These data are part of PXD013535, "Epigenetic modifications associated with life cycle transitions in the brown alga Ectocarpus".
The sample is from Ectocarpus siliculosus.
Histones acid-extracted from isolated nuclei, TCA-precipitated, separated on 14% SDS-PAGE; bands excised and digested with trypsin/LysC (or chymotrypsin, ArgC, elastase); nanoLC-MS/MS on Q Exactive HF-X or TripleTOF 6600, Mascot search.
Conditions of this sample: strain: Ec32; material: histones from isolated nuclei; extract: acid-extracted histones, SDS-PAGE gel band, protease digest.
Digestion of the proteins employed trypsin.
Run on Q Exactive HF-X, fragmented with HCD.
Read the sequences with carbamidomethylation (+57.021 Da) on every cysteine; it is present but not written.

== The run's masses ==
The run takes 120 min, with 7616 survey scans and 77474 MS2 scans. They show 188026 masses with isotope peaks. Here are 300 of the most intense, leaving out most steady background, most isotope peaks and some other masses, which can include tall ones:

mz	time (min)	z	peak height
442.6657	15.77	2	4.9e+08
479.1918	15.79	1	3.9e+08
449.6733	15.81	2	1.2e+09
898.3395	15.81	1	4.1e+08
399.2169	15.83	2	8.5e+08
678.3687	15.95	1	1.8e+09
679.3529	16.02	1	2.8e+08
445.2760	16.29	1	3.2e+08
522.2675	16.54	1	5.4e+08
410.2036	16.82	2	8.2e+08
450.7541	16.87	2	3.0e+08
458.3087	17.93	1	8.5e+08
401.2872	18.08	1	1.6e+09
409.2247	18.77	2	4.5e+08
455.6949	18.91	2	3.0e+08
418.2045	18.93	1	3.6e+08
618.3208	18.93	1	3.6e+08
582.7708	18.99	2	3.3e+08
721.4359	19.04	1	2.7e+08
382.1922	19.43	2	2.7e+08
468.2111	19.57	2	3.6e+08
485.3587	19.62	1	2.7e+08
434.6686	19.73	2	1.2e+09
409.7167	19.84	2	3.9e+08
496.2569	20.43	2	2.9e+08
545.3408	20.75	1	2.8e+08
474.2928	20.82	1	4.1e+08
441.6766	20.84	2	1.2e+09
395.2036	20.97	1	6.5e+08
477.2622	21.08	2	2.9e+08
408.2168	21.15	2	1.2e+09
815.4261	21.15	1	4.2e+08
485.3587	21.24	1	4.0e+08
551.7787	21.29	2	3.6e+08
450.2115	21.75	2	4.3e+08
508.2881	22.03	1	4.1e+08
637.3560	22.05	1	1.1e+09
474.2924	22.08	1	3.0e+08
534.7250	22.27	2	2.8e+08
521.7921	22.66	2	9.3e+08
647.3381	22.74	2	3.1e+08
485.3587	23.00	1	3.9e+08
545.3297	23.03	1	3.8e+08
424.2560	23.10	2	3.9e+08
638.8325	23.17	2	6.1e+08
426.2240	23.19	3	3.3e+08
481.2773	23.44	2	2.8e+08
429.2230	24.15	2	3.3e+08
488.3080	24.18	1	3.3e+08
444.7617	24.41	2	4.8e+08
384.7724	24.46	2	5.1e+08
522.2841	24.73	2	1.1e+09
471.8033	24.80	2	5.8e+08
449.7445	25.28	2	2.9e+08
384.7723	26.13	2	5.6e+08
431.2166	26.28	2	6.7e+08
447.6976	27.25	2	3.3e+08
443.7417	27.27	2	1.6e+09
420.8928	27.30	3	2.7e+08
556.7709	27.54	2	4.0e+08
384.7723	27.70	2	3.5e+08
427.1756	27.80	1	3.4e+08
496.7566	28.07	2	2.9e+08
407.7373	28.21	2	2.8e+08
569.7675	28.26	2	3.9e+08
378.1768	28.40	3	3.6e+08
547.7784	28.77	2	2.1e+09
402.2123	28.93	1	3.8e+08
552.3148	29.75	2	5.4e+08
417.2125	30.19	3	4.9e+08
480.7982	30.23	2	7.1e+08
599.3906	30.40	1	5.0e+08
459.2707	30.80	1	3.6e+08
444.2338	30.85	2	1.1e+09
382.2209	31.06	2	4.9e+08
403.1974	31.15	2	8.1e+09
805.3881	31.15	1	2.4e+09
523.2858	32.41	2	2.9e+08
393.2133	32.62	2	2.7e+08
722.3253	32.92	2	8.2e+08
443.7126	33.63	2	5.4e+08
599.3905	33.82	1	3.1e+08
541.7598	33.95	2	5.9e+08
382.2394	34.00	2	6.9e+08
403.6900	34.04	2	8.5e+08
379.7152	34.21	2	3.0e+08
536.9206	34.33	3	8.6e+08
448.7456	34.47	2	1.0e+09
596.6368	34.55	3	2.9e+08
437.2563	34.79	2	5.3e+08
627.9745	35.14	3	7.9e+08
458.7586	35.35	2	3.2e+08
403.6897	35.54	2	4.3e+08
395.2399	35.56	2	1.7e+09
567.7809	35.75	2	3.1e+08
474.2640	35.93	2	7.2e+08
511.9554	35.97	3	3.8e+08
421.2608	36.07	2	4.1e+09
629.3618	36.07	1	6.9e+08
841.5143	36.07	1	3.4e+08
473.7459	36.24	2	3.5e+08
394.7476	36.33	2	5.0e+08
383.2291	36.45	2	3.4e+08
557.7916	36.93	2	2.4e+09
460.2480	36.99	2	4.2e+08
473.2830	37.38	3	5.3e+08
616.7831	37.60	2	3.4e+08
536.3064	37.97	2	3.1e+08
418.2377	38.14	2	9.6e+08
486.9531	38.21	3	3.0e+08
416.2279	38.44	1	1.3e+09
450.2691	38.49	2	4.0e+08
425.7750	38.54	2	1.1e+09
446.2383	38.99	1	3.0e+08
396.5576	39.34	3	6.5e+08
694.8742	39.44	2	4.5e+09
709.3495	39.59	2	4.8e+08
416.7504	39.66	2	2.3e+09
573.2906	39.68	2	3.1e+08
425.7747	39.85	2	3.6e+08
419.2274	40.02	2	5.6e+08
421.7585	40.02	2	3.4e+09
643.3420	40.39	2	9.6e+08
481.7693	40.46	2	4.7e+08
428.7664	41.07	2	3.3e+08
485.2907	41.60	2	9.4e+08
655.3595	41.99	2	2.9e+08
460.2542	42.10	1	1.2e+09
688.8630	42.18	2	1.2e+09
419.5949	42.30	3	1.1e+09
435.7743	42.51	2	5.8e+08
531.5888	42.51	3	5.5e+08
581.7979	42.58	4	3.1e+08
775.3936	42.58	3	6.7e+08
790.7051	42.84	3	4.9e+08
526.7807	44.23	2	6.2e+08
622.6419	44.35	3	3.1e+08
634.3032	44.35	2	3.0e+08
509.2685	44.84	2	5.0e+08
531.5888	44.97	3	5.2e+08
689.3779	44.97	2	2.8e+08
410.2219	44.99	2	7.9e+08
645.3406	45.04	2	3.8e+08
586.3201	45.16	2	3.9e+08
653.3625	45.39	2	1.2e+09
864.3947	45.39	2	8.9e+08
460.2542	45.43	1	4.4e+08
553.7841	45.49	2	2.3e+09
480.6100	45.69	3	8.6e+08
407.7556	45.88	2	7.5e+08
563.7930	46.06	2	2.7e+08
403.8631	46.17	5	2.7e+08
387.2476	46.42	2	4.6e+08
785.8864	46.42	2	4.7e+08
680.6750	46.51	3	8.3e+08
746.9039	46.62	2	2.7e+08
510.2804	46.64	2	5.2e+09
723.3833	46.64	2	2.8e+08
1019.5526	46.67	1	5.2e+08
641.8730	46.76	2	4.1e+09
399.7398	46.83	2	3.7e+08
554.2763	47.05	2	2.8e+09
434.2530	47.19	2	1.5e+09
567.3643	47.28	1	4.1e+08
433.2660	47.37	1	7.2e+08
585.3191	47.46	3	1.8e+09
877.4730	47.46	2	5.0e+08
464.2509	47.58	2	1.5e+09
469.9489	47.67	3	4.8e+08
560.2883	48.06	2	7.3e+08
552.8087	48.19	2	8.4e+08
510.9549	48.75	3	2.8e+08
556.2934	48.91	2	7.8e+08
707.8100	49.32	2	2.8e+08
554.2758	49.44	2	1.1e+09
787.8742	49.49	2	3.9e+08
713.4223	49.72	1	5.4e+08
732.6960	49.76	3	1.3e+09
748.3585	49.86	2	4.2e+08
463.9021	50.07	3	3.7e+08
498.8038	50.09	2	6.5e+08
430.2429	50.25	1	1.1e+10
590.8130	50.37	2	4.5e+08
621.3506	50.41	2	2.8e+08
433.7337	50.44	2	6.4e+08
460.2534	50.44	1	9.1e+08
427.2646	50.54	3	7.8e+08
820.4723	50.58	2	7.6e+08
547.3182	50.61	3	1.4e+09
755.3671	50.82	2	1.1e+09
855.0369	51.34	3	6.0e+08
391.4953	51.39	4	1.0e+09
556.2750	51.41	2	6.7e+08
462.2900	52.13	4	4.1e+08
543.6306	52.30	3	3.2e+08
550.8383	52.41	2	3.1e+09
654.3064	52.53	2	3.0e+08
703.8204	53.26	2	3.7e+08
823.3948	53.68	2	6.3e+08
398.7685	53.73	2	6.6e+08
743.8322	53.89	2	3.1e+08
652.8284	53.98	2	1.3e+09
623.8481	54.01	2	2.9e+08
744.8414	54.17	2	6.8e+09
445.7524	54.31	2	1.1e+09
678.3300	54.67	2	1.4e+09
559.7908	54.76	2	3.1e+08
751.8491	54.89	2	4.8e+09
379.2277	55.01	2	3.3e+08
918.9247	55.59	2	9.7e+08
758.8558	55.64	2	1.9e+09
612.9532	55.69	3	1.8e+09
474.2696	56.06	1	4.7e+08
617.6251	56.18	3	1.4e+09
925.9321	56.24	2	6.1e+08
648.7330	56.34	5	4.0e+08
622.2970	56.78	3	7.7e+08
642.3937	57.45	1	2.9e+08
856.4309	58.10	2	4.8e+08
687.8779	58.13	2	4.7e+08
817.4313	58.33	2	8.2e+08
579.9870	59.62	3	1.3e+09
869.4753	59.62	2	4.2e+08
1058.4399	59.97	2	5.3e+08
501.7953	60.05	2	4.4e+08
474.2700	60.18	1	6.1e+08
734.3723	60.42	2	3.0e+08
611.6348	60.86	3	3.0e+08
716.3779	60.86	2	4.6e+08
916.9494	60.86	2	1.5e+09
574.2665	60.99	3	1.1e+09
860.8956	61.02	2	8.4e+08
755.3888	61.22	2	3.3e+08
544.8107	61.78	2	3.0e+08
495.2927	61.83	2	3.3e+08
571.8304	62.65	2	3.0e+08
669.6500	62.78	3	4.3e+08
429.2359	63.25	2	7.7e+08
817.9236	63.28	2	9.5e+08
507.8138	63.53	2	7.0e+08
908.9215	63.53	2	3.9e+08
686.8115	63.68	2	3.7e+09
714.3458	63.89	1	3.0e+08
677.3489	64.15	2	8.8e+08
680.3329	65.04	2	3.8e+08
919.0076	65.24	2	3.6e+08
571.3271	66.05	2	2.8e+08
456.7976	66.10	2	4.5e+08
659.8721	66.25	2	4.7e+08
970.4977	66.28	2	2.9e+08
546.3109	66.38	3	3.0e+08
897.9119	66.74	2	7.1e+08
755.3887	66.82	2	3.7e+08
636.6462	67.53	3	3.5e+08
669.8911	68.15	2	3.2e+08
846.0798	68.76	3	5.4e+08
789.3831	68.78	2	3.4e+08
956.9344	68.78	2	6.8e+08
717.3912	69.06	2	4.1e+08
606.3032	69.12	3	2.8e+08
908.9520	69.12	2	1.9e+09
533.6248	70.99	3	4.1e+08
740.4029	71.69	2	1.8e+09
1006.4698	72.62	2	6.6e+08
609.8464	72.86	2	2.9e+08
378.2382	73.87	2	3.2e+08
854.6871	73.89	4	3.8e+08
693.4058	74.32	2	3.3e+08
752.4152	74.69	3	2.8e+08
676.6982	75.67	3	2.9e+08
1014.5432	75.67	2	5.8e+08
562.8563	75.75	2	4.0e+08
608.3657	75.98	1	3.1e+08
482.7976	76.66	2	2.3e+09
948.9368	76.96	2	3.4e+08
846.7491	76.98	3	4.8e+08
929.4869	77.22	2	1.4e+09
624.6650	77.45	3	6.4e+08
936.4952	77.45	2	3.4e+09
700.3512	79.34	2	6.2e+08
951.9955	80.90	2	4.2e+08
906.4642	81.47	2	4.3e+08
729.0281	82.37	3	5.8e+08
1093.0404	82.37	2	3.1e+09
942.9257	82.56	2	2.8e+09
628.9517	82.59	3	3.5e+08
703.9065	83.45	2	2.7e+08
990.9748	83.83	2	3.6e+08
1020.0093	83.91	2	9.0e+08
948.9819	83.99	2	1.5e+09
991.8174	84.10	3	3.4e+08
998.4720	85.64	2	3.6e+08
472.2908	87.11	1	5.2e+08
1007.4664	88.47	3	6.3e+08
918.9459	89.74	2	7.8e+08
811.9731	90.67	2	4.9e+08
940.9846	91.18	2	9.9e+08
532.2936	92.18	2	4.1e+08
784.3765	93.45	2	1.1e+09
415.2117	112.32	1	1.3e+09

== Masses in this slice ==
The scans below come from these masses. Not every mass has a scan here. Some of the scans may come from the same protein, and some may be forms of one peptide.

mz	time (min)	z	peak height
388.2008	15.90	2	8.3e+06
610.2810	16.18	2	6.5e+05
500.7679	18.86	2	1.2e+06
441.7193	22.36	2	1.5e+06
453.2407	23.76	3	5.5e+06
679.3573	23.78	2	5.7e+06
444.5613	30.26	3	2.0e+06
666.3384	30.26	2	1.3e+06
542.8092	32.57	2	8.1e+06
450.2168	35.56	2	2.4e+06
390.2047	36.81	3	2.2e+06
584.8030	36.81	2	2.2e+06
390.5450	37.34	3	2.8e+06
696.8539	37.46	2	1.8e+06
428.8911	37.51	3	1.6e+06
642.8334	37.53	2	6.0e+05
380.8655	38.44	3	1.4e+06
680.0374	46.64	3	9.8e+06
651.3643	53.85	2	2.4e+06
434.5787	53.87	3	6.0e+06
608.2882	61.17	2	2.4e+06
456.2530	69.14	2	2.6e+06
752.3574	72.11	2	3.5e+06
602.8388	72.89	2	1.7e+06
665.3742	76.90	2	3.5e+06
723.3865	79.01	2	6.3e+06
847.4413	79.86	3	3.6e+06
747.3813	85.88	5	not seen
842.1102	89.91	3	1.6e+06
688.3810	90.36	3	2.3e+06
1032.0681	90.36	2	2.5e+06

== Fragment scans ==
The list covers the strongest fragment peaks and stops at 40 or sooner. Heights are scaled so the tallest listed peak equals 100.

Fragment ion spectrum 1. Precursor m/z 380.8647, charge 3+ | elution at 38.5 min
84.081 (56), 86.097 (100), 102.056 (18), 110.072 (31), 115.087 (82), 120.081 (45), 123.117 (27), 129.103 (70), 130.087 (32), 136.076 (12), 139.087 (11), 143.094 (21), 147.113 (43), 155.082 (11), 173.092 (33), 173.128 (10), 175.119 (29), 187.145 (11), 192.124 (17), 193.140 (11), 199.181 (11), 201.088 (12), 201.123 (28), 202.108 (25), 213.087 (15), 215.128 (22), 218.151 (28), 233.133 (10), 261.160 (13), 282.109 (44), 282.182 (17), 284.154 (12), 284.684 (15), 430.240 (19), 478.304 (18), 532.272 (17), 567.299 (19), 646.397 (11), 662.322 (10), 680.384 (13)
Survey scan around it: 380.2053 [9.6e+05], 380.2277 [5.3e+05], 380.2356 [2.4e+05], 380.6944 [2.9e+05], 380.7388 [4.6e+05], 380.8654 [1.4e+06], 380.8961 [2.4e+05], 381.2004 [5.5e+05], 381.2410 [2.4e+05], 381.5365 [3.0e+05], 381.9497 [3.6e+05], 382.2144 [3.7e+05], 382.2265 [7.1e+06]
Peak annotations: 86.097: imm. L/I; 110.072: imm. H; 175.119: y1; 102.056: imm. E; 199.181: a2; 662.322: y5
Top hit: LLDHTWAER
Conf.: 0.30
Other possibilities: something else (0.70)

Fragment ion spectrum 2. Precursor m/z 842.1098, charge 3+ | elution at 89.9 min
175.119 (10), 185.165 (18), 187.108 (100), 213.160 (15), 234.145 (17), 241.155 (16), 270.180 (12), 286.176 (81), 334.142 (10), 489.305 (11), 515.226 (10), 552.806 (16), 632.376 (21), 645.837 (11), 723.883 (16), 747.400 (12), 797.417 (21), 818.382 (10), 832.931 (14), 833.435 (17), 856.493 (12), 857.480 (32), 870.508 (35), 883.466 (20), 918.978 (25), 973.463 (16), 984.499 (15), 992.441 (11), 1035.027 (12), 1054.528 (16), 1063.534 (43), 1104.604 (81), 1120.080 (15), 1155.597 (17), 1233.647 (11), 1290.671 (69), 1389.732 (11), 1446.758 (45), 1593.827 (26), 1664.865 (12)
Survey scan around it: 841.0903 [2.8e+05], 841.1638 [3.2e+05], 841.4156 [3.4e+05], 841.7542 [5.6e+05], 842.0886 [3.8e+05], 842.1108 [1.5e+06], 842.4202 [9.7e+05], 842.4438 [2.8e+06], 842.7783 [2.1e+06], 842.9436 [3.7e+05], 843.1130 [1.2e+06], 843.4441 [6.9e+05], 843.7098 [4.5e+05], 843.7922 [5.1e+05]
Peak annotations: 187.108: b2; 286.176: b3; 1104.604: y9; 1290.671: y11; 1446.758: y13; 1063.534: y20(2+); 1593.827: y14; 918.978: y17(2+); 797.417: y14(2+); 632.376: y5; 883.466: y16(2+); 185.165: internal VL-CO; 833.435: y15(2+) 13C; 723.883: y13(2+); 552.806: y9(2+); 1054.528: y20-H2O(2+); 1120.080: y21(2+); 213.160: internal VL; 984.499: y18(2+); 832.931: y15(2+); 270.180: internal VLG; 1035.027: y19(2+); 747.400: y6; 1233.647: y10; 1389.732: y12; 645.837: y11(2+); 175.119: y1
Top hit: SVVLGTMATAFGVGEPFLDKELSR
Conf.: 0.99

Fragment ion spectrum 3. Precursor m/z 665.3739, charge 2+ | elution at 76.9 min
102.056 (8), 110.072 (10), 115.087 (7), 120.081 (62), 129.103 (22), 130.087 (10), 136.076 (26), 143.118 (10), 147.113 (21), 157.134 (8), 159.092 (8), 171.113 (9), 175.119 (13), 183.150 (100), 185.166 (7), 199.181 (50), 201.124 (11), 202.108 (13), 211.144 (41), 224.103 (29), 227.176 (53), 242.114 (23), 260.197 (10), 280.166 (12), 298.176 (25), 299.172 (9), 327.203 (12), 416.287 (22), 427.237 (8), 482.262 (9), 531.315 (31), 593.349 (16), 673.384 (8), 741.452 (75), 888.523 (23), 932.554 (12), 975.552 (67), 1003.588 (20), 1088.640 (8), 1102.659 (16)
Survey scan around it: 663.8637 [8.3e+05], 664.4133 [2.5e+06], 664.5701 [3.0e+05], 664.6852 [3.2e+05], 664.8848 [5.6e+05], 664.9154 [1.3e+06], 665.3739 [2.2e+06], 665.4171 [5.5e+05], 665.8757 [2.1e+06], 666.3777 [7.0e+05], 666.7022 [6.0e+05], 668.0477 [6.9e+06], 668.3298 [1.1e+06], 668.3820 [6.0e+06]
Peak annotations: -
Top hit: unassigned

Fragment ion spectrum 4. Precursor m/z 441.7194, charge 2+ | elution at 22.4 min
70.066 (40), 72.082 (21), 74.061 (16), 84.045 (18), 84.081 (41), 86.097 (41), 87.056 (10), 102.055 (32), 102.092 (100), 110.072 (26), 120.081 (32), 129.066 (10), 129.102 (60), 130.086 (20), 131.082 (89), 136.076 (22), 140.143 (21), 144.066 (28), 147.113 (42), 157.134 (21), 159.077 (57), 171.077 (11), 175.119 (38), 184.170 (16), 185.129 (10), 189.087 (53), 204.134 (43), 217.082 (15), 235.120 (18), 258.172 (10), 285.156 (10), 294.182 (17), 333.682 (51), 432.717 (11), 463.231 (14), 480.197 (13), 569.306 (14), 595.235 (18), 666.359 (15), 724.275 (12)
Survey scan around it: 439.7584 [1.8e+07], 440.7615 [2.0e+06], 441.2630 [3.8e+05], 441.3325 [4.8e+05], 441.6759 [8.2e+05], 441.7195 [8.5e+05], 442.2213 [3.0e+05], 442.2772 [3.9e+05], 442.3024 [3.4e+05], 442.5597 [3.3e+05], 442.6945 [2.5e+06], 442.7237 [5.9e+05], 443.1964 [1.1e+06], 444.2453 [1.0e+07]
Peak annotations: 129.102: y1-H2O; 189.087: a2; 333.682: y6(2+); 204.134: y2; 147.113: y1; 86.097: imm. L/I; 84.081: imm. K-NH3; 70.066: imm. P; 110.072: imm. H; 130.086: y1-NH3; 74.061: imm. T; 666.359: y6; 217.082: b2; 569.306: y5; 463.231: internal PHLD; 432.717: prec-H2O(2+); 285.156: y5(2+)
Top hit: DTPHLDGK
Conf.: 0.98

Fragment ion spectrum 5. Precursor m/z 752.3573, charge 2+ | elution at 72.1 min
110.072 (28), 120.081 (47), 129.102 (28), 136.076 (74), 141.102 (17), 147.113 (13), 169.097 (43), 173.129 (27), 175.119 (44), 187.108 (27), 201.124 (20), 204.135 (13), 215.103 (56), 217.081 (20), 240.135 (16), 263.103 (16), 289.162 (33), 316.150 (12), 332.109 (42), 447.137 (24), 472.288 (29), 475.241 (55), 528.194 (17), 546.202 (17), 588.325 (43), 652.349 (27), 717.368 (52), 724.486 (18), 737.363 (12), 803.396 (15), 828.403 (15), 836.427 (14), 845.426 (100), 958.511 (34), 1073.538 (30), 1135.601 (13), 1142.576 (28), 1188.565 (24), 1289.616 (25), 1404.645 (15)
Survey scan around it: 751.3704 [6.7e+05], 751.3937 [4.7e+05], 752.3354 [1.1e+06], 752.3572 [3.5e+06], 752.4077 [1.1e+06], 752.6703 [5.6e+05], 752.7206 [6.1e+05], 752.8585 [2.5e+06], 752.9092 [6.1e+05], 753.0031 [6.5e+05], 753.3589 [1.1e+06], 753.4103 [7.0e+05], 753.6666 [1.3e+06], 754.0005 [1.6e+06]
Peak annotations: 845.426: y6; 215.103: b2; 475.241: y3; 717.368: y5; 175.119: y1; 588.325: y4; 332.109: internal DTD; 958.511: y7; 289.162: y2; 1073.538: y8; 187.108: a2; 1289.616: y10; 447.137: internal DTDD; 1188.565: y9; 217.081: internal DT; 528.194: b5-H2O; 546.202: b5; 1404.645: y11; 828.403: y6-NH3; 316.150: b3
Top hit: VDTDDIQELWNR
Conf.: 0.99

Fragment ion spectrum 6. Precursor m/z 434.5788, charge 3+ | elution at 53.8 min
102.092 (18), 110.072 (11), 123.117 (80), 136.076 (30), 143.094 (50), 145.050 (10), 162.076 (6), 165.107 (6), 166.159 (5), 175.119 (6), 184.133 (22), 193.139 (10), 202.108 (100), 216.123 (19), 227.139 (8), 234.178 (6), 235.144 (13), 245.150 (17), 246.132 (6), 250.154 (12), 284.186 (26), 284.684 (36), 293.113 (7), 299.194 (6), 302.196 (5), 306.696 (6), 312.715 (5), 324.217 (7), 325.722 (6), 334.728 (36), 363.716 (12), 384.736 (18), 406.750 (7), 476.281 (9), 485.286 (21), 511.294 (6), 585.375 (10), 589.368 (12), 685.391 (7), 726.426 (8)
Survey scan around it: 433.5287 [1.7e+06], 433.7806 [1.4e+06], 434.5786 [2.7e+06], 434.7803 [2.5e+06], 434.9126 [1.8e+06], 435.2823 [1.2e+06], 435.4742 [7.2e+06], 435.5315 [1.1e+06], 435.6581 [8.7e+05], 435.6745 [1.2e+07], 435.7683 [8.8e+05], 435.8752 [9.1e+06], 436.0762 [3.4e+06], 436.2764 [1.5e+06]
Peak annotations: 136.076: imm. Y; 235.144: a2; 363.716: y6(2+); 589.368: y5; 110.072: imm. H; 476.281: y4; 726.426: y6; 511.294: y9-H2O(2+); 175.119: y1
Top hit: VYEALHLITSR
Conf.: 0.90

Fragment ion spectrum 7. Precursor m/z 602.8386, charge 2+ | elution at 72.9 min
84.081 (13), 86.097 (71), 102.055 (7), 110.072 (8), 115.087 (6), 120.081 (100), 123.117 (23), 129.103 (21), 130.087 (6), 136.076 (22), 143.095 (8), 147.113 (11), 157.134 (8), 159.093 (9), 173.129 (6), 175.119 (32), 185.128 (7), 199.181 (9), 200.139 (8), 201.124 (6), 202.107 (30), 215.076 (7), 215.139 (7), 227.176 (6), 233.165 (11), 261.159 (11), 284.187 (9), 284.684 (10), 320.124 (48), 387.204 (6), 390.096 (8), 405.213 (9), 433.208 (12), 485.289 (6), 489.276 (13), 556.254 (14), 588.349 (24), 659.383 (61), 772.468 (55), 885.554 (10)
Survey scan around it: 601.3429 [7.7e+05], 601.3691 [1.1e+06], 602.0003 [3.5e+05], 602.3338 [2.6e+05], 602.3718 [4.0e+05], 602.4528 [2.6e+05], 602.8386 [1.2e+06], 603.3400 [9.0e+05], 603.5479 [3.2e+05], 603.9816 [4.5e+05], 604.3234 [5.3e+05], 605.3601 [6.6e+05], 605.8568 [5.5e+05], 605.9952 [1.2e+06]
Peak annotations: 120.081: imm. F; 86.097: imm. L/I; 659.383: y6; 772.468: y7; 320.124: b3; 175.119: y1; 588.349: y5; 489.276: y4; 433.208: b4; 233.165: internal FL-CO; 261.159: internal FL; 885.554: y8; 199.181: internal LL-CO; 405.213: a4; 157.134: internal LA-CO; 185.128: internal LA; 201.124: internal SI; 227.176: internal LL; 173.129: internal SI-CO
Top hit: GDFLLAVNSIR
Conf.: 0.99

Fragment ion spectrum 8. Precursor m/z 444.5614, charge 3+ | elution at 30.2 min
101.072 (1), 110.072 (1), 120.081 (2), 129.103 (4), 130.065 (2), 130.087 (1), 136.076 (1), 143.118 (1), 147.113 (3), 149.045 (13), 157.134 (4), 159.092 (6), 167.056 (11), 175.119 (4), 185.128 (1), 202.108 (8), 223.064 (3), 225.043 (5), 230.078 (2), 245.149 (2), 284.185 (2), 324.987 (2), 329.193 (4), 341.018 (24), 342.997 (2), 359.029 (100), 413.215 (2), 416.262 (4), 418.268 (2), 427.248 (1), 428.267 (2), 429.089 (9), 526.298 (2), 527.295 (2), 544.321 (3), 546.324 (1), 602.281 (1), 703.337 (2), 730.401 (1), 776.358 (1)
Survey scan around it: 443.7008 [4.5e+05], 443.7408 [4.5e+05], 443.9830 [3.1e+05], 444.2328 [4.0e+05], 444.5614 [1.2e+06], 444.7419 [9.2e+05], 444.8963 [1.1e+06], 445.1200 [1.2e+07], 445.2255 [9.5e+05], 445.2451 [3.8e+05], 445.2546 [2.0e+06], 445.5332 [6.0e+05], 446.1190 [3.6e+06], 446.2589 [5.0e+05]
Peak annotations: 159.092: imm. W; 175.119: y1; 416.262: y3; 544.321: y4; 527.295: y4-NH3; 602.281: b5; 101.072: imm. Q; 730.401: y5
Top hit: KESEQWQQLR
Conf.: 0.90

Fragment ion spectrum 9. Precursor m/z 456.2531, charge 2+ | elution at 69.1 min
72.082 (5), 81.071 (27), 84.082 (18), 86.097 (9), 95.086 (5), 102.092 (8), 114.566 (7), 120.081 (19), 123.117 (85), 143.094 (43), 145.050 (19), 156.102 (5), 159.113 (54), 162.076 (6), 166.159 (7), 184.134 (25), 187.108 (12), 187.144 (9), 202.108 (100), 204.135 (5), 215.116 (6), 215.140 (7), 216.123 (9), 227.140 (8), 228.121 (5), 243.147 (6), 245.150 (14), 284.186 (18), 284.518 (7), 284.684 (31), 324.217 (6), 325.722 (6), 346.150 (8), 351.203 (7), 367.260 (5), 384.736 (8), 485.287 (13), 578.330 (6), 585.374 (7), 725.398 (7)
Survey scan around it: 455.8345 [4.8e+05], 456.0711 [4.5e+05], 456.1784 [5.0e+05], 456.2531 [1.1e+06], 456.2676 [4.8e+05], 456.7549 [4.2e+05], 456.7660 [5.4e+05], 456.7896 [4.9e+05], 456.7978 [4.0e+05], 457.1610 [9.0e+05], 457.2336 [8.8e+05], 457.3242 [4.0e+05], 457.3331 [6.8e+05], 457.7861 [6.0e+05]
Peak annotations: 159.113: a2; 120.081: imm. F; 84.082: imm. K-NH3; 187.108: b2; 86.097: imm. L/I; 351.203: y3; 725.398: y7; 578.330: y6; 204.135: y2; 72.082: imm. V
Top hit: SVFGGLFGK
Conf.: 0.98

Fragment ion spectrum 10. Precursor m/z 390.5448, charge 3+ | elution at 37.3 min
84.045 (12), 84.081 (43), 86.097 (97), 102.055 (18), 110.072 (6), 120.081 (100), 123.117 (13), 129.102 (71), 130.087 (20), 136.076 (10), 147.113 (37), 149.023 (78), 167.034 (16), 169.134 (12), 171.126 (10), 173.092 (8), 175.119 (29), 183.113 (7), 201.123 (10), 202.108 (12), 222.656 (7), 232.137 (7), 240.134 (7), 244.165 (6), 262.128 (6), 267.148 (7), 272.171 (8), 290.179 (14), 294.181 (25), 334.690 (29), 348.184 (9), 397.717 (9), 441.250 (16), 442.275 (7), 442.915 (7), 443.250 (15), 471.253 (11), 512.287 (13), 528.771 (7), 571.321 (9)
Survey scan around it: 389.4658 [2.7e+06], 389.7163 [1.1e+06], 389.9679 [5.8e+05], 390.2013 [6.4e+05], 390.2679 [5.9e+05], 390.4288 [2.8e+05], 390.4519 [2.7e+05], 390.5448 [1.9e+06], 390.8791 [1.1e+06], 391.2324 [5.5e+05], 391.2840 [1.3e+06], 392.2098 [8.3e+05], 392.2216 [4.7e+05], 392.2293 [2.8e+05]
Peak annotations: 120.081: imm. F; 86.097: imm. L/I; 129.102: y1-H2O; 84.081: imm. K-NH3; 147.113: y1; 294.181: y2; 130.087: y1-NH3; 102.055: imm. E; 441.250: y3; 512.287: y4; 84.045: imm. E-H2O; 528.771: y9(2+)
Top hit: IKEEGTAFFK
Conf.: 0.99

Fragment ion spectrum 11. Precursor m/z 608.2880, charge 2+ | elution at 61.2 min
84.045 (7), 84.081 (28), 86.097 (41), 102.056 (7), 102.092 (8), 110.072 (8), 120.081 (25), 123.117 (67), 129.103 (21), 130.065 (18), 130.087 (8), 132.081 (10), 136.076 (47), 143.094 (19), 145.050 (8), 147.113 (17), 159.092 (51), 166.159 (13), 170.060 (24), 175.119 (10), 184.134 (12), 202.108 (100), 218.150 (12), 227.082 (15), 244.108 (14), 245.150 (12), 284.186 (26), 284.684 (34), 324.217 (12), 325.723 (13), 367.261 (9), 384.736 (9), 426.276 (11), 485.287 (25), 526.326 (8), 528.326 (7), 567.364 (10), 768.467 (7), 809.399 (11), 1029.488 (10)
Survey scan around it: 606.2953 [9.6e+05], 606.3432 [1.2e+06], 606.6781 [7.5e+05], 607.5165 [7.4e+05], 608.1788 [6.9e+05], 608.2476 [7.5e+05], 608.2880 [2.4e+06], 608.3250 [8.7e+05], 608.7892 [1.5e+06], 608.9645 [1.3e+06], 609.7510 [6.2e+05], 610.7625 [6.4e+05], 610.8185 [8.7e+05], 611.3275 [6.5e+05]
Peak annotations: 159.092: imm. W; 136.076: imm. Y; 84.081: imm. K-NH3; 120.081: imm. F; 129.103: y1-H2O; 147.113: y1; 244.108: b2; 218.150: y2; 809.399: y7; 1029.488: y9; 130.087: y1-NH3; 102.056: imm. E; 84.045: imm. E-H2O
Top hit: WGYSFEEVAK
Conf.: 0.99

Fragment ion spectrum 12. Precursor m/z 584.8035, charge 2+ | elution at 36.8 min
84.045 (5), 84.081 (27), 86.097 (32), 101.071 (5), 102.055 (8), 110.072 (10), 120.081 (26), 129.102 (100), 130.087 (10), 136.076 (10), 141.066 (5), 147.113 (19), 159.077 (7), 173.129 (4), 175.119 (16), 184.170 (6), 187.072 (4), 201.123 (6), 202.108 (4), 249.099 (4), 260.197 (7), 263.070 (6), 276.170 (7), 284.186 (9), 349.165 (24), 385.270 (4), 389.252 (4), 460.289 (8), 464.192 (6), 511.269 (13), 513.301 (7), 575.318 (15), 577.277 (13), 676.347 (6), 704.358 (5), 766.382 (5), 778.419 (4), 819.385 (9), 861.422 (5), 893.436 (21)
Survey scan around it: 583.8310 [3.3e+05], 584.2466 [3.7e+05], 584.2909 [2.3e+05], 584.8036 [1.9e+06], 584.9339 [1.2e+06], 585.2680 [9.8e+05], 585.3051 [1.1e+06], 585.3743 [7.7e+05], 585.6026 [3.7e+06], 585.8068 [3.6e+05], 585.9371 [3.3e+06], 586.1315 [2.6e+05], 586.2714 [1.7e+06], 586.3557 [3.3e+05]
Peak annotations: 129.102: y1-H2O; 86.097: imm. L/I; 84.081: imm. K-NH3; 120.081: imm. F; 893.436: y7; 147.113: y1; 511.269: y8(2+); 130.087: y1-NH3; 102.055: imm. E; 276.170: b2; 260.197: y2; 101.071: imm. Q; 84.045: imm. E-H2O
Top hit: FKDENFQLK
Conf.: 0.99
Likely interfering peptide: KVDGLM(+15.99)EM(+15.99)DEDATIR [z=3] - 175.119: y1; 389.252: y3; 460.289: y4; 513.301: b5; 575.318: y5; 704.358: y6; 819.385: y7

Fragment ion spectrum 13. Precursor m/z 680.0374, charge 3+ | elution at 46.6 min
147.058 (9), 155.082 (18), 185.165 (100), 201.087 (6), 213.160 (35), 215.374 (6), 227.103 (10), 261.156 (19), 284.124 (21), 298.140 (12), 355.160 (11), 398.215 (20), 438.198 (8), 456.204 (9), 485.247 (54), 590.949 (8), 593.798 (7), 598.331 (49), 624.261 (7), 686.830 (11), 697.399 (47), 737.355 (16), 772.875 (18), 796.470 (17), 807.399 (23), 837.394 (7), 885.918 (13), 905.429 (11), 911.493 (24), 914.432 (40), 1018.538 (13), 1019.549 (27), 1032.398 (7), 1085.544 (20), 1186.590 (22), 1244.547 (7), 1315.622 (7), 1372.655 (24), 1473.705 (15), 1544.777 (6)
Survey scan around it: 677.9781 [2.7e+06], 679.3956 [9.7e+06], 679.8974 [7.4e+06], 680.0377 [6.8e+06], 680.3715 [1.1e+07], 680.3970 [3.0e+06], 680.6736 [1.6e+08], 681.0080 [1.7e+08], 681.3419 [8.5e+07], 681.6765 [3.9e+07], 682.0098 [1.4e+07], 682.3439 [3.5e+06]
Peak annotations: -
Top hit: unknown

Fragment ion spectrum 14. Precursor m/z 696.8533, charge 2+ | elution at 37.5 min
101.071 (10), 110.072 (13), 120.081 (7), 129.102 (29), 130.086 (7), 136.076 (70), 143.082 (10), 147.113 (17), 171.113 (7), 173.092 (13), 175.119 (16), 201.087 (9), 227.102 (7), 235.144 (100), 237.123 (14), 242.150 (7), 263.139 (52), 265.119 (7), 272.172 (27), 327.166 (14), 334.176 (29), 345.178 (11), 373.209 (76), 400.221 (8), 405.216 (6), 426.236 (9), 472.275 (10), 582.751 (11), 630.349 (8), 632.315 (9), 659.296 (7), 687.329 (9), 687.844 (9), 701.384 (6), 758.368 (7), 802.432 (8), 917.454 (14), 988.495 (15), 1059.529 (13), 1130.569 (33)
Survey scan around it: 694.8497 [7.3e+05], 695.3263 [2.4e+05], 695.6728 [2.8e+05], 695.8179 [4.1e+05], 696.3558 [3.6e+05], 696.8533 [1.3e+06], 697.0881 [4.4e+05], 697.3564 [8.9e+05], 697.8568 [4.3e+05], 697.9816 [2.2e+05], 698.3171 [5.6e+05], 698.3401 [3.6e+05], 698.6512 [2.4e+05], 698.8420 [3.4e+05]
Peak annotations: 235.144: a2; 373.209: y3; 136.076: imm. Y; 263.139: b2; 1130.569: y12; 129.102: y1-H2O; 334.176: b3; 147.113: y1; 988.495: y10; 917.454: y9; 1059.529: y11; 173.092: internal TA; 143.082: internal AA; 472.275: y4; 687.844: prec-H2O(2+); 630.349: y6; 802.432: y8; 171.113: internal VA; 242.150: internal VAA; 130.086: y1-NH3; 227.102: internal PE; 405.216: b4; 701.384: y7
Top hit: YVAAADTASAVPEK
Conf.: 0.99

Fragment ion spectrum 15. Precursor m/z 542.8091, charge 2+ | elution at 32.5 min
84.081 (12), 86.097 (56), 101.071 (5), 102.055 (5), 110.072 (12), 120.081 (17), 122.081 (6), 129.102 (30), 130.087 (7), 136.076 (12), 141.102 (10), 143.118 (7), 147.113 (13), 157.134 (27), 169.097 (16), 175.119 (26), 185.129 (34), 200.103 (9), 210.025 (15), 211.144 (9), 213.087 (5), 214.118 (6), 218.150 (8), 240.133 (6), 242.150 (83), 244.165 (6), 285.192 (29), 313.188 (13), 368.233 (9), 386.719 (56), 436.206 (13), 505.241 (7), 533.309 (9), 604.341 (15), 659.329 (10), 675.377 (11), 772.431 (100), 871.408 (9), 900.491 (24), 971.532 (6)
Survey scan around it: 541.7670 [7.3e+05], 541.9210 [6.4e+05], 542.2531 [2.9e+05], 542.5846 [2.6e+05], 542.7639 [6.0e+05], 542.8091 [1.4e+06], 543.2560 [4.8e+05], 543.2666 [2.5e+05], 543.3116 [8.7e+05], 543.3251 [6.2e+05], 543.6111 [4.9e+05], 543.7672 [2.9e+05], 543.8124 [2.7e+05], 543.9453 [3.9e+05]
Peak annotations: 772.431: y8; 242.150: b3; 86.097: imm. L/I; 386.719: y8(2+); 185.129: b2; 285.192: a4; 157.134: a2; 175.119: y1; 900.491: y10; 169.097: internal AP; 604.341: y6; 313.188: b4; 675.377: y7; 141.102: internal AP-CO; 533.309: y5; 200.103: internal AGA; 971.532: y11; 240.133: internal APA
Top hit: LAGAPAASTVAR
Conf.: 0.99

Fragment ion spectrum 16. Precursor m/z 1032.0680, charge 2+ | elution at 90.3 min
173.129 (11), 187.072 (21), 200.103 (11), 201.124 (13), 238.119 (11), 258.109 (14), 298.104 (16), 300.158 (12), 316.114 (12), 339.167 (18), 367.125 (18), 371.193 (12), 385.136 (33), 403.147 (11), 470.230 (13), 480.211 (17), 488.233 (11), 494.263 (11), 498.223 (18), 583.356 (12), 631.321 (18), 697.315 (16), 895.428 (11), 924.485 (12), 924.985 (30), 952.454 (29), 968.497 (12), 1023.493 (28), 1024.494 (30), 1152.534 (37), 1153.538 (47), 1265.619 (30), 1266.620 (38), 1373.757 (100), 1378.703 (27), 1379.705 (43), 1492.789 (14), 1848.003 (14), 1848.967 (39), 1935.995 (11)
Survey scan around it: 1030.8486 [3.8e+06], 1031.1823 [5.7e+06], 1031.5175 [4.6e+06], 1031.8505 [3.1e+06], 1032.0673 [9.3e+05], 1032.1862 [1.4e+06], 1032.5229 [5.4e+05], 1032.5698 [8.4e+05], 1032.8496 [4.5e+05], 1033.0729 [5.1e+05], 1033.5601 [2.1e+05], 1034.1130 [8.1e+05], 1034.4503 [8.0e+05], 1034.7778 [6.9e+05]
Peak annotations: 1373.757: y15; 583.356: y6-NH3
Top hit: VLSYNLPTGSGFVAGALLGAR
Conf.: 0.60
Other possibilities: something else (0.40)
Likely interfering peptide: EGESIQAALDAASPGTTILIEAGTYHEAFK [z=3] - 187.072: b2; 316.114: b3; 403.147: b4; 494.263: y4; 631.321: y5; 895.428: y7; 952.454: y8; 1023.493: y9; 1152.534: y10; 1265.619: y11; 1378.703: y12

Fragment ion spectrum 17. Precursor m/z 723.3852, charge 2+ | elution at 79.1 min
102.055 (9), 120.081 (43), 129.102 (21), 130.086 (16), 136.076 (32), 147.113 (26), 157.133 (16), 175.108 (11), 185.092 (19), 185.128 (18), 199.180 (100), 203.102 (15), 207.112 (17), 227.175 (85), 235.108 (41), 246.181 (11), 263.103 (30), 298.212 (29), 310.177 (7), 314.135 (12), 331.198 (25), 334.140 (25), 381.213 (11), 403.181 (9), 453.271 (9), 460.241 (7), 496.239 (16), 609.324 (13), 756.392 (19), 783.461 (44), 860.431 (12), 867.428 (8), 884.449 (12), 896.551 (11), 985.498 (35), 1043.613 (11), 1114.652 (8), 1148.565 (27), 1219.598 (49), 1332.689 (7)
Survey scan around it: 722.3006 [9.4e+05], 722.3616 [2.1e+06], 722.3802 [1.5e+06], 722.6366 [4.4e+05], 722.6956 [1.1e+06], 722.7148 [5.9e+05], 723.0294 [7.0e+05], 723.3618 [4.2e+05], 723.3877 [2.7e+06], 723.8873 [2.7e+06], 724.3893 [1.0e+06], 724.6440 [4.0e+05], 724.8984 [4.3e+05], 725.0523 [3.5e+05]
Peak annotations: 199.180: a2; 227.175: b2; 1219.598: y10; 120.081: imm. F; 235.108: internal AY; 985.498: y8; 136.076: imm. Y; 298.212: b3; 1148.565: y9; 147.113: y1; 129.102: y1-H2O; 756.392: y6; 185.128: internal LA; 207.112: internal AY-CO; 157.133: internal LA-CO; 130.086: y1-NH3; 496.239: y4; 609.324: y5; 884.449: y7; 381.213: y3; 867.428: y7-NH3; 310.177: y2; 1332.689: y11
Top hit: ILAYTQFLDAYK
Conf.: 0.99

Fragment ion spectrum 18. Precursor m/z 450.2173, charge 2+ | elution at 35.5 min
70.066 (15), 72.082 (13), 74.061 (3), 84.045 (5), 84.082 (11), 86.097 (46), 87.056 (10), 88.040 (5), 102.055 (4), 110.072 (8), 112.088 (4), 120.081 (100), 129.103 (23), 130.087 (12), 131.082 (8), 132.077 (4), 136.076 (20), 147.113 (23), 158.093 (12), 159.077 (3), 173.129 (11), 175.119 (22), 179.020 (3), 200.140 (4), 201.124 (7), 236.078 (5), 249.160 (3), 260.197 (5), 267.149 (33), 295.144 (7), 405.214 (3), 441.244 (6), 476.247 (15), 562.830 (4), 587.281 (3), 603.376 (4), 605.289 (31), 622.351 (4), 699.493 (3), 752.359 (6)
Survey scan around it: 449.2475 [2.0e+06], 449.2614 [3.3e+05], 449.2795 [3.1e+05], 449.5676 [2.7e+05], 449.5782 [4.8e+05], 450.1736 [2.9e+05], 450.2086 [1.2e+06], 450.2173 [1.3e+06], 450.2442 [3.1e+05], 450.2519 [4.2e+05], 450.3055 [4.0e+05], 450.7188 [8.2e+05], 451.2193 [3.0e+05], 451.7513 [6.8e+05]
Peak annotations: 120.081: imm. F; 267.149: a2; 605.289: y5; 175.119: y1; 476.247: y4; 158.093: y1-NH3; 295.144: b2; 752.359: y6; 84.045: imm. E-H2O; 102.055: imm. E; 112.088: imm. R-NH3; 405.214: y3; 587.281: y5-H2O; 74.061: imm. T
Top hit: FFEATER
Conf.: 0.95

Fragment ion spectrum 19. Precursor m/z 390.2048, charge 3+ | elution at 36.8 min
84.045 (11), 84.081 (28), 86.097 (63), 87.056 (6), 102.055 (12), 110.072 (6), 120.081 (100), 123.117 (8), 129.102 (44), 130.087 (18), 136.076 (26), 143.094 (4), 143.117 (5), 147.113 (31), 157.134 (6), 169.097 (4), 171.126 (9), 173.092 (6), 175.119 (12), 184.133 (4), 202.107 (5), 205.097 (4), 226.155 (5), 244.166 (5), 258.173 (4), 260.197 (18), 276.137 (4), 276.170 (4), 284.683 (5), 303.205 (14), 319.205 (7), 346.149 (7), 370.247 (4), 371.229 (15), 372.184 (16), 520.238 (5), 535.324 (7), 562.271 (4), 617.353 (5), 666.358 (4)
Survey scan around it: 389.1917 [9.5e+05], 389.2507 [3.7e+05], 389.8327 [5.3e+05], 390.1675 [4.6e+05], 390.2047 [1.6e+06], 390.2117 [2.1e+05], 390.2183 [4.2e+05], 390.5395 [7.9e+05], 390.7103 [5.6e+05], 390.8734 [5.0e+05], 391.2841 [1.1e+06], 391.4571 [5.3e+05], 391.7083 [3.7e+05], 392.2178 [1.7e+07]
The same neutral mass as scan 12, in a different charge state and at about the same time. Recurring here: that scan's b2, y1 and y2.
Peak annotations: 120.081: imm. F; 86.097: imm. L/I; 129.102: y1-H2O; 147.113: y1; 84.081: imm. K-NH3; 260.197: y2; 130.087: y1-NH3; 371.229: y3-NH3; 102.055: imm. E; 84.045: imm. E-H2O; 535.324: y4; 87.056: imm. N; 520.238: b4; 370.247: y3-H2O; 276.170: b2
Top hit: FKDENFQLK
Conf.: 0.99

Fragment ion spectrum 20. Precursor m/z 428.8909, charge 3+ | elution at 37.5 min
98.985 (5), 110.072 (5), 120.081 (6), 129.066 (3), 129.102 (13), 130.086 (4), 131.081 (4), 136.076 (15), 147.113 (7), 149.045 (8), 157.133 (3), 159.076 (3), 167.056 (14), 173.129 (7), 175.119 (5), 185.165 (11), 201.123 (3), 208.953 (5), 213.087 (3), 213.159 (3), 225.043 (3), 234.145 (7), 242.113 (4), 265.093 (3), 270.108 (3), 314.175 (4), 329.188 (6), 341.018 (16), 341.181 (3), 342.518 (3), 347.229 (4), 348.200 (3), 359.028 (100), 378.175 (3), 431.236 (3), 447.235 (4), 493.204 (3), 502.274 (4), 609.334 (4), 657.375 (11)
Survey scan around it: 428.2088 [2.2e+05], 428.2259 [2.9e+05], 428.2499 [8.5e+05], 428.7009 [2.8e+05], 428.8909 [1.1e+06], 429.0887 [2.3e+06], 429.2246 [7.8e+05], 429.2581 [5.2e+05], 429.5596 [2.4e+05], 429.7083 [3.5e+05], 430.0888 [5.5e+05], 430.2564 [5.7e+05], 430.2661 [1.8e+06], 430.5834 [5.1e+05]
Peak annotations: 136.076: imm. Y; 129.102: y1-H2O; 657.375: y5; 147.113: y1; 329.188: y5(2+); 110.072: imm. H; 130.086: y1-NH3; 242.113: b3-H2O; 447.235: y3; 131.081: a2; 342.518: y9(3+); 159.076: b2
Top hit: GTTPDGVPLHYK
Conf.: 0.90

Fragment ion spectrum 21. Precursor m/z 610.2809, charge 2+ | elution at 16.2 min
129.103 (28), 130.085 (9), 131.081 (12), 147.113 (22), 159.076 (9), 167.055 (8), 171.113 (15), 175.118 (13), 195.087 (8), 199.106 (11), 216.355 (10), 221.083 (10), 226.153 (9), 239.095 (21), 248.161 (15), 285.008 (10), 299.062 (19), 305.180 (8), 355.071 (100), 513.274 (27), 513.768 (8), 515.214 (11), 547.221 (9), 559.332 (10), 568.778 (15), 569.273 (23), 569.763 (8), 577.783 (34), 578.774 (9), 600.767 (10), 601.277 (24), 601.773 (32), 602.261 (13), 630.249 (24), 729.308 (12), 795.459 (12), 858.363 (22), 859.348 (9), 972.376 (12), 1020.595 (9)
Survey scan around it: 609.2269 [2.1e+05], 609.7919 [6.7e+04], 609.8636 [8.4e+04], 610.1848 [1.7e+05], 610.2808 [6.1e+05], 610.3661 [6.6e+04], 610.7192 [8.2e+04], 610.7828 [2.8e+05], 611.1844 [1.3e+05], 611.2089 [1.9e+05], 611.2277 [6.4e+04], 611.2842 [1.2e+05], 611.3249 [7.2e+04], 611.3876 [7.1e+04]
Peak annotations: 601.773: prec-NH3(2+); 129.103: y1-H2O; 630.249: b5; 601.277: prec-H2O(2+); 858.363: b7; 147.113: y1; 248.161: y2; 729.308: b6; 515.214: b4; 130.085: y1-NH3
Top hit: RENDDVENTK
Conf.: 0.99

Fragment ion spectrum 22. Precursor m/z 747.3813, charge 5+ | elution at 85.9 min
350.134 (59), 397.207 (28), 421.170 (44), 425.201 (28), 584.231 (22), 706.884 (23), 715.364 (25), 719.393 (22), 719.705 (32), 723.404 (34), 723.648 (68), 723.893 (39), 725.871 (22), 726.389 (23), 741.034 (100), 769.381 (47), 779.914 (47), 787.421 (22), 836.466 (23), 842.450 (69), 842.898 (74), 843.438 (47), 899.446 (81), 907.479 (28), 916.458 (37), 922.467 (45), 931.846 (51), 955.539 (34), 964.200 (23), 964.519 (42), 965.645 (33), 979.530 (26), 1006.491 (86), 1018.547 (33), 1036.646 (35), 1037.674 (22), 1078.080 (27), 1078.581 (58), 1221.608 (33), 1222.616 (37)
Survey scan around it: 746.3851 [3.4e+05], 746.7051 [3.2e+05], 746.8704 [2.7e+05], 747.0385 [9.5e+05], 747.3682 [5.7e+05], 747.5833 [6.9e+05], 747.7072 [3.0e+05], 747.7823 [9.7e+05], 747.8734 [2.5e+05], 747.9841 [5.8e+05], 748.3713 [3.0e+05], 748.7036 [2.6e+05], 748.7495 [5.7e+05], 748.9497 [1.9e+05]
Peak annotations: 842.450: y7; 350.134: b3; 1078.581: y19(2+) 13C; 931.846: y26(3+); 779.914: y13(2+); 421.170: b4; 955.539: y8; 1078.080: y19(2+); 836.466: y14(2+); 964.200: y27(3+); 584.231: b5
Top hit: ADYAYGDSPPGSGVIKPGDTLLFDVELLGFHEKPK
Conf.: 0.90

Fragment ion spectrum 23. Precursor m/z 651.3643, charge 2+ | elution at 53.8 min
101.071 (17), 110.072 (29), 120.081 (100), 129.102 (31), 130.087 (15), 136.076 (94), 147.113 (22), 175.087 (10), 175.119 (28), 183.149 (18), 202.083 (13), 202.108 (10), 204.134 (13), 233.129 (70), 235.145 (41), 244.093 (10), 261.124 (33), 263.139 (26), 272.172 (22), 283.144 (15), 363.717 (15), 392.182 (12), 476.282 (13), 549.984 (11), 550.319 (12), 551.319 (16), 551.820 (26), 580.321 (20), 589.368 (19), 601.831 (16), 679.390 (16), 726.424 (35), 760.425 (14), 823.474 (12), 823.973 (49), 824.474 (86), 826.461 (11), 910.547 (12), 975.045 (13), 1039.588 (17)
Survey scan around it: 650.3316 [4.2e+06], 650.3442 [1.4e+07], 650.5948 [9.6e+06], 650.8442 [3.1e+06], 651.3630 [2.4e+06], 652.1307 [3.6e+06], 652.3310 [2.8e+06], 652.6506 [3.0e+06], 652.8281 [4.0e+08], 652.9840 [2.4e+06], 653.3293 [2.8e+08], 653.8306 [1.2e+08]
Same neutral mass as scan 6, at another charge and at about the same time. Recurring here: that scan's y1, y4, y5, y6 and y6(2+).
Peak annotations: 136.076: imm. Y; 235.145: a2; 726.424: y6; 110.072: imm. H; 175.119: y1; 263.139: b2; 589.368: y5; 1039.588: y9; 601.831: y10(2+); 363.717: y6(2+); 476.282: y4; 910.547: y8; 392.182: b3
Top hit: VYEALHLITSR
Conf.: 0.99

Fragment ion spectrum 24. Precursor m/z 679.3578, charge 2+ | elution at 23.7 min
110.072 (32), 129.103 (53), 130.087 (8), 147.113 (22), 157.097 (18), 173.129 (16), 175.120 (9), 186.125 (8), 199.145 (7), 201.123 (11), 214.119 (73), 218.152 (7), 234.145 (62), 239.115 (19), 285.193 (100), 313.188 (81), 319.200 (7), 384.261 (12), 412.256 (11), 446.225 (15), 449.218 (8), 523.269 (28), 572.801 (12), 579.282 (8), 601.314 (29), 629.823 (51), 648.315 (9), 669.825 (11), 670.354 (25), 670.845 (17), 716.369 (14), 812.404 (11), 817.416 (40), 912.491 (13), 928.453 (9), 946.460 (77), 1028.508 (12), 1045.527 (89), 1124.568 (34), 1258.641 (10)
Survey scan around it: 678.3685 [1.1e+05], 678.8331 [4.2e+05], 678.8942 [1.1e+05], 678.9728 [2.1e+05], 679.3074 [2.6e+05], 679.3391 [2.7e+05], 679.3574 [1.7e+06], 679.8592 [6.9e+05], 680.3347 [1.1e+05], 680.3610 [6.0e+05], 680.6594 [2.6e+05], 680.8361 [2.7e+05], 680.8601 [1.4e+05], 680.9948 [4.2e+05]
Peak annotations: 285.193: a4; 1045.527: y9; 313.188: b4; 946.460: y8; 214.119: b3; 234.145: y2; 129.103: a2; 629.823: y12(2+); 817.416: y7; 1124.568: b11; 601.314: y11(2+); 523.269: y9(2+); 670.354: prec-H2O(2+); 147.113: y1; 157.097: b2; 670.845: prec-NH3(2+); 446.225: y4; 716.369: y6; 912.491: b9; 1028.508: y9-NH3; 384.261: a5; 572.801: y10(2+); 412.256: b5; 1258.641: y12; 928.453: y8-H2O; 186.125: a3; 130.087: y1-NH3; 199.145: internal VV
Top hit: VGGVVETNRPDSK
Conf.: 0.99

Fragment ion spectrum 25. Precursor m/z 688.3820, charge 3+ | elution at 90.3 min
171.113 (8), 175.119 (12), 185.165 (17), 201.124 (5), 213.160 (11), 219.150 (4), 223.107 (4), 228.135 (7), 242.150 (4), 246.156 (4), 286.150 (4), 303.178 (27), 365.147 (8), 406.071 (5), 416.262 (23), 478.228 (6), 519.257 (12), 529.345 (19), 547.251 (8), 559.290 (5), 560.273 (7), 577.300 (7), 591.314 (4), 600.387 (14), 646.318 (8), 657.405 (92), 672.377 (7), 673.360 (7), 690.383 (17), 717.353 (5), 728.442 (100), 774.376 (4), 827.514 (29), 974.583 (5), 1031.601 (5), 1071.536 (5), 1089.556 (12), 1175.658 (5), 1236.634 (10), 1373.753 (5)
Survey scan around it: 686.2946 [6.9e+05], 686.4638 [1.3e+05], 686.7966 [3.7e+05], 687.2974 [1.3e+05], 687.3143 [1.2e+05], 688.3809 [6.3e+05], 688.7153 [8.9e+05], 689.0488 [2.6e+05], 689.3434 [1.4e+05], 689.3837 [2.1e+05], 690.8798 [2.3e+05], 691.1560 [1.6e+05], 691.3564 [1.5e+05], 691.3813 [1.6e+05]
Peak annotations: 728.442: y8; 657.405: y7; 827.514: y9; 303.178: y3; 416.262: y4; 529.345: y5; 690.383: b6; 185.165: a2; 600.387: y6; 1089.556: b11; 175.119: y1; 213.160: b2; 1236.634: b12; 547.251: internal PTGSGF; 171.113: internal VA; 365.147: internal SYN; 673.360: b6-NH3; 560.273: b5-NH3; 228.135: internal NL; 577.300: b5; 672.377: b6-H2O; 478.228: internal LSYN; 559.290: b5-H2O; 1031.601: y11; 974.583: y10; 1373.753: y15; 1175.658: y13; 201.124: internal LS; 246.156: y2; 242.150: internal GAL; 286.150: y3-NH3
Top hit: VLSYNLPTGSGFVAGALLGAR
Conf.: 0.99

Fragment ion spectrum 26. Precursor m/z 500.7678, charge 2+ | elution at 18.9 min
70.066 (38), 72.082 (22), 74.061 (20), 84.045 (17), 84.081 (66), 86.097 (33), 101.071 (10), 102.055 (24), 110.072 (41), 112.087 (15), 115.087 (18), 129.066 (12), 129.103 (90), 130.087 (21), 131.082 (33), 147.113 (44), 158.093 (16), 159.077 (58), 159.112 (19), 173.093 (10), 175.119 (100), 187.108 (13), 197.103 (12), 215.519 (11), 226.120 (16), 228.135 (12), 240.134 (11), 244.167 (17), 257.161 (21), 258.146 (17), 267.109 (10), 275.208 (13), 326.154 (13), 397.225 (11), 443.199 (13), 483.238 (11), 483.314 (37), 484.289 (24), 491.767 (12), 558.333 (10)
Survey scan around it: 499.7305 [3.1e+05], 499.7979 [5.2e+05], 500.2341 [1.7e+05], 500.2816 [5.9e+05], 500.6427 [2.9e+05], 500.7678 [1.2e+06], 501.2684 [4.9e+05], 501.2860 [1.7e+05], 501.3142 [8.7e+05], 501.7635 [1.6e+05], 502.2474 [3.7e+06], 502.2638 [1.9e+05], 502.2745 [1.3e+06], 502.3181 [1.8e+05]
Peak annotations: 175.119: y1; 72.082: imm. V; 158.093: y1-NH3; 112.087: imm. R-NH3; 443.199: b5; 197.103: b2-NH3; 491.767: prec-H2O(2+); 558.333: y5
Top hit: GRGGDVVNAR
Conf.: 0.60
Other possibilities: something else (0.40)

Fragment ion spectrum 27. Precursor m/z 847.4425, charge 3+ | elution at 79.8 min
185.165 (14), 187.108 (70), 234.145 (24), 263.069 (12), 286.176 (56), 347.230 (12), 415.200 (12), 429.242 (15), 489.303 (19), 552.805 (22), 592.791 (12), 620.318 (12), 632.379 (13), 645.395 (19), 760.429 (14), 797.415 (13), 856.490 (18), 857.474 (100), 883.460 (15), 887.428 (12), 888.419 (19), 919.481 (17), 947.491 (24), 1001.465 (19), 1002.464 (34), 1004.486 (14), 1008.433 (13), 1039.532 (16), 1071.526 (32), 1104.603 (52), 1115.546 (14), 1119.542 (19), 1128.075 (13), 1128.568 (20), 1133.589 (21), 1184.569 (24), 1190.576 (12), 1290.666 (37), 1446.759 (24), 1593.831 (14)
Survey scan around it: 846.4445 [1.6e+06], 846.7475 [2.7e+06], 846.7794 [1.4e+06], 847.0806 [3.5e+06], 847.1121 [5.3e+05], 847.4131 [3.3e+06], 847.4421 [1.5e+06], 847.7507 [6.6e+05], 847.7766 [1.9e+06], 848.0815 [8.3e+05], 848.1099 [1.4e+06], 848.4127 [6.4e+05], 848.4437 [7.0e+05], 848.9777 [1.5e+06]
Compared with scan 2, this peptide measures about 16.00 Da heavier. Shared peaks include scan 2's y5, y9, y9(2+), y11, y13, y14, y14(2+) and y16(2+). Moved by the same mass, divided by the ion's charge: scan 2's y20(2+) to 1071.526, y21(2+) to 1128.075.
Peak annotations: 187.108: b2; 286.176: b3; 1104.603: y9; 1290.666: y11; 1071.526: y20(2+); 947.491: b10; 1446.759: y13; 552.805: y9(2+); 1128.568: y21(2+) 13C; 1039.532: y20-CH4SO(2+); 883.460: y16(2+); 1593.831: y14; 1128.075: y21(2+); 632.379: y5; 797.415: y14(2+)
Top hit: SVVLGTM(+15.99)ATAFGVGEPFLDKELSR
Conf.: 0.90

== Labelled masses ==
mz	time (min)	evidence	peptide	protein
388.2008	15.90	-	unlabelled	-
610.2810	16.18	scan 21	RENDDVENTK	Calmodulin (D7FMI4)
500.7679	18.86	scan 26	GRGGDVVNAR (uncertain)	Short chain dehydrogenase (D8LK39), if the peptide is right
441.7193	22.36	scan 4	DTPHLDGK	FKB12
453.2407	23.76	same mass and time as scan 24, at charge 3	VGGVVETNRPDSK	PCI domain-containing protein (D8LRX3)
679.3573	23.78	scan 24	VGGVVETNRPDSK	PCI domain-containing protein (D8LRX3)
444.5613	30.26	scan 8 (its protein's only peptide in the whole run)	KESEQWQQLR	WW domain-containing protein (D7G1F8) (rests on one peptide)
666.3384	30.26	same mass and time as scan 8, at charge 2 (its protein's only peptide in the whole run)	KESEQWQQLR	WW domain-containing protein (D7G1F8) (rests on one peptide)
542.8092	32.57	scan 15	LAGAPAASTVAR	Short chain dehydrogenase (D8LK39)
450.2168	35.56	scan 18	FFEATER	FKB12
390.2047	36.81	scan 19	FKDENFQLK	FKB12
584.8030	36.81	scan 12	FKDENFQLK	FKB12
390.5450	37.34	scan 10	IKEEGTAFFK	FKB12
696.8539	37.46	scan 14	YVAAADTASAVPEK	FKB12
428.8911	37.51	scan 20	GTTPDGVPLHYK	FKB12
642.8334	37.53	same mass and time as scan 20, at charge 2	GTTPDGVPLHYK	FKB12
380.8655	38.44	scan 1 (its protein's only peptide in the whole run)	LLDHTWAER (only a guess)	ELMO domain-containing protein (D8LB26), if the peptide is right (rests on one peptide)
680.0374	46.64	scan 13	unlabelled	-
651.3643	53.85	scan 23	VYEALHLITSR	PCI domain-containing protein (D8LRX3)
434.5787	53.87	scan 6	VYEALHLITSR	PCI domain-containing protein (D8LRX3)
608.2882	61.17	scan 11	WGYSFEEVAK	Short chain dehydrogenase (D8LK39)
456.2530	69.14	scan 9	SVFGGLFGK	FKB12
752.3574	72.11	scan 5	VDTDDIQELWNR	Calmodulin (D7FMI4)
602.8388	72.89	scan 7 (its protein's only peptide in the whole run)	GDFLLAVNSIR	SAM domain-containing protein (D7G8V7) (rests on one peptide)
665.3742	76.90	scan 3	unlabelled	-
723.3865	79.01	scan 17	ILAYTQFLDAYK	PCI domain-containing protein (D8LRX3)
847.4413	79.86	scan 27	SVVLGTM(+15.99)ATAFGVGEPFLDKELSR	PCI domain-containing protein (D8LRX3)
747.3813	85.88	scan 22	ADYAYGDSPPGSGVIKPGDTLLFDVELLGFHEKPK	FKB12
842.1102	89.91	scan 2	SVVLGTMATAFGVGEPFLDKELSR	PCI domain-containing protein (D8LRX3)
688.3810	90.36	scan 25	VLSYNLPTGSGFVAGALLGAR	Calmodulin (D7FMI4)
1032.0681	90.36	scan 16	VLSYNLPTGSGFVAGALLGAR (uncertain)	Calmodulin (D7FMI4), if the peptide is right

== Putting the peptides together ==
- Scans 2, 6, 17, 23, 24 and 27: 4 peptides of PCI domain-containing protein (Esi_0007_0232, D8LRX3). These scans cover residues 208-218, 327-362 and 376-388 of its 415 residues.
- Scans 4, 9, 10, 12, 14, 18, 19, 20 and 22: 8 peptides of peptidylprolyl isomerase (FKB12, D8LKW9). These scans cover residues 98-132, 149-158, 162-182, 288-296, 355-366, 400-408 and 435-442 of its 507 residues.
- Scans 5, 21 and 25: 3 peptides of Calmodulin (Esi_0017_0036, D7FMI4). These scans cover residues 46-55, 176-187 and 191-211 of its 213 residues. Scan 16 may belong here too.
- Scans 11 and 15: 2 peptides of Short chain dehydrogenase (Esi_0028_0129, D8LK39). These scans cover residues 69-78 and 167-178 of its 270 residues. Scan 26 may belong here too.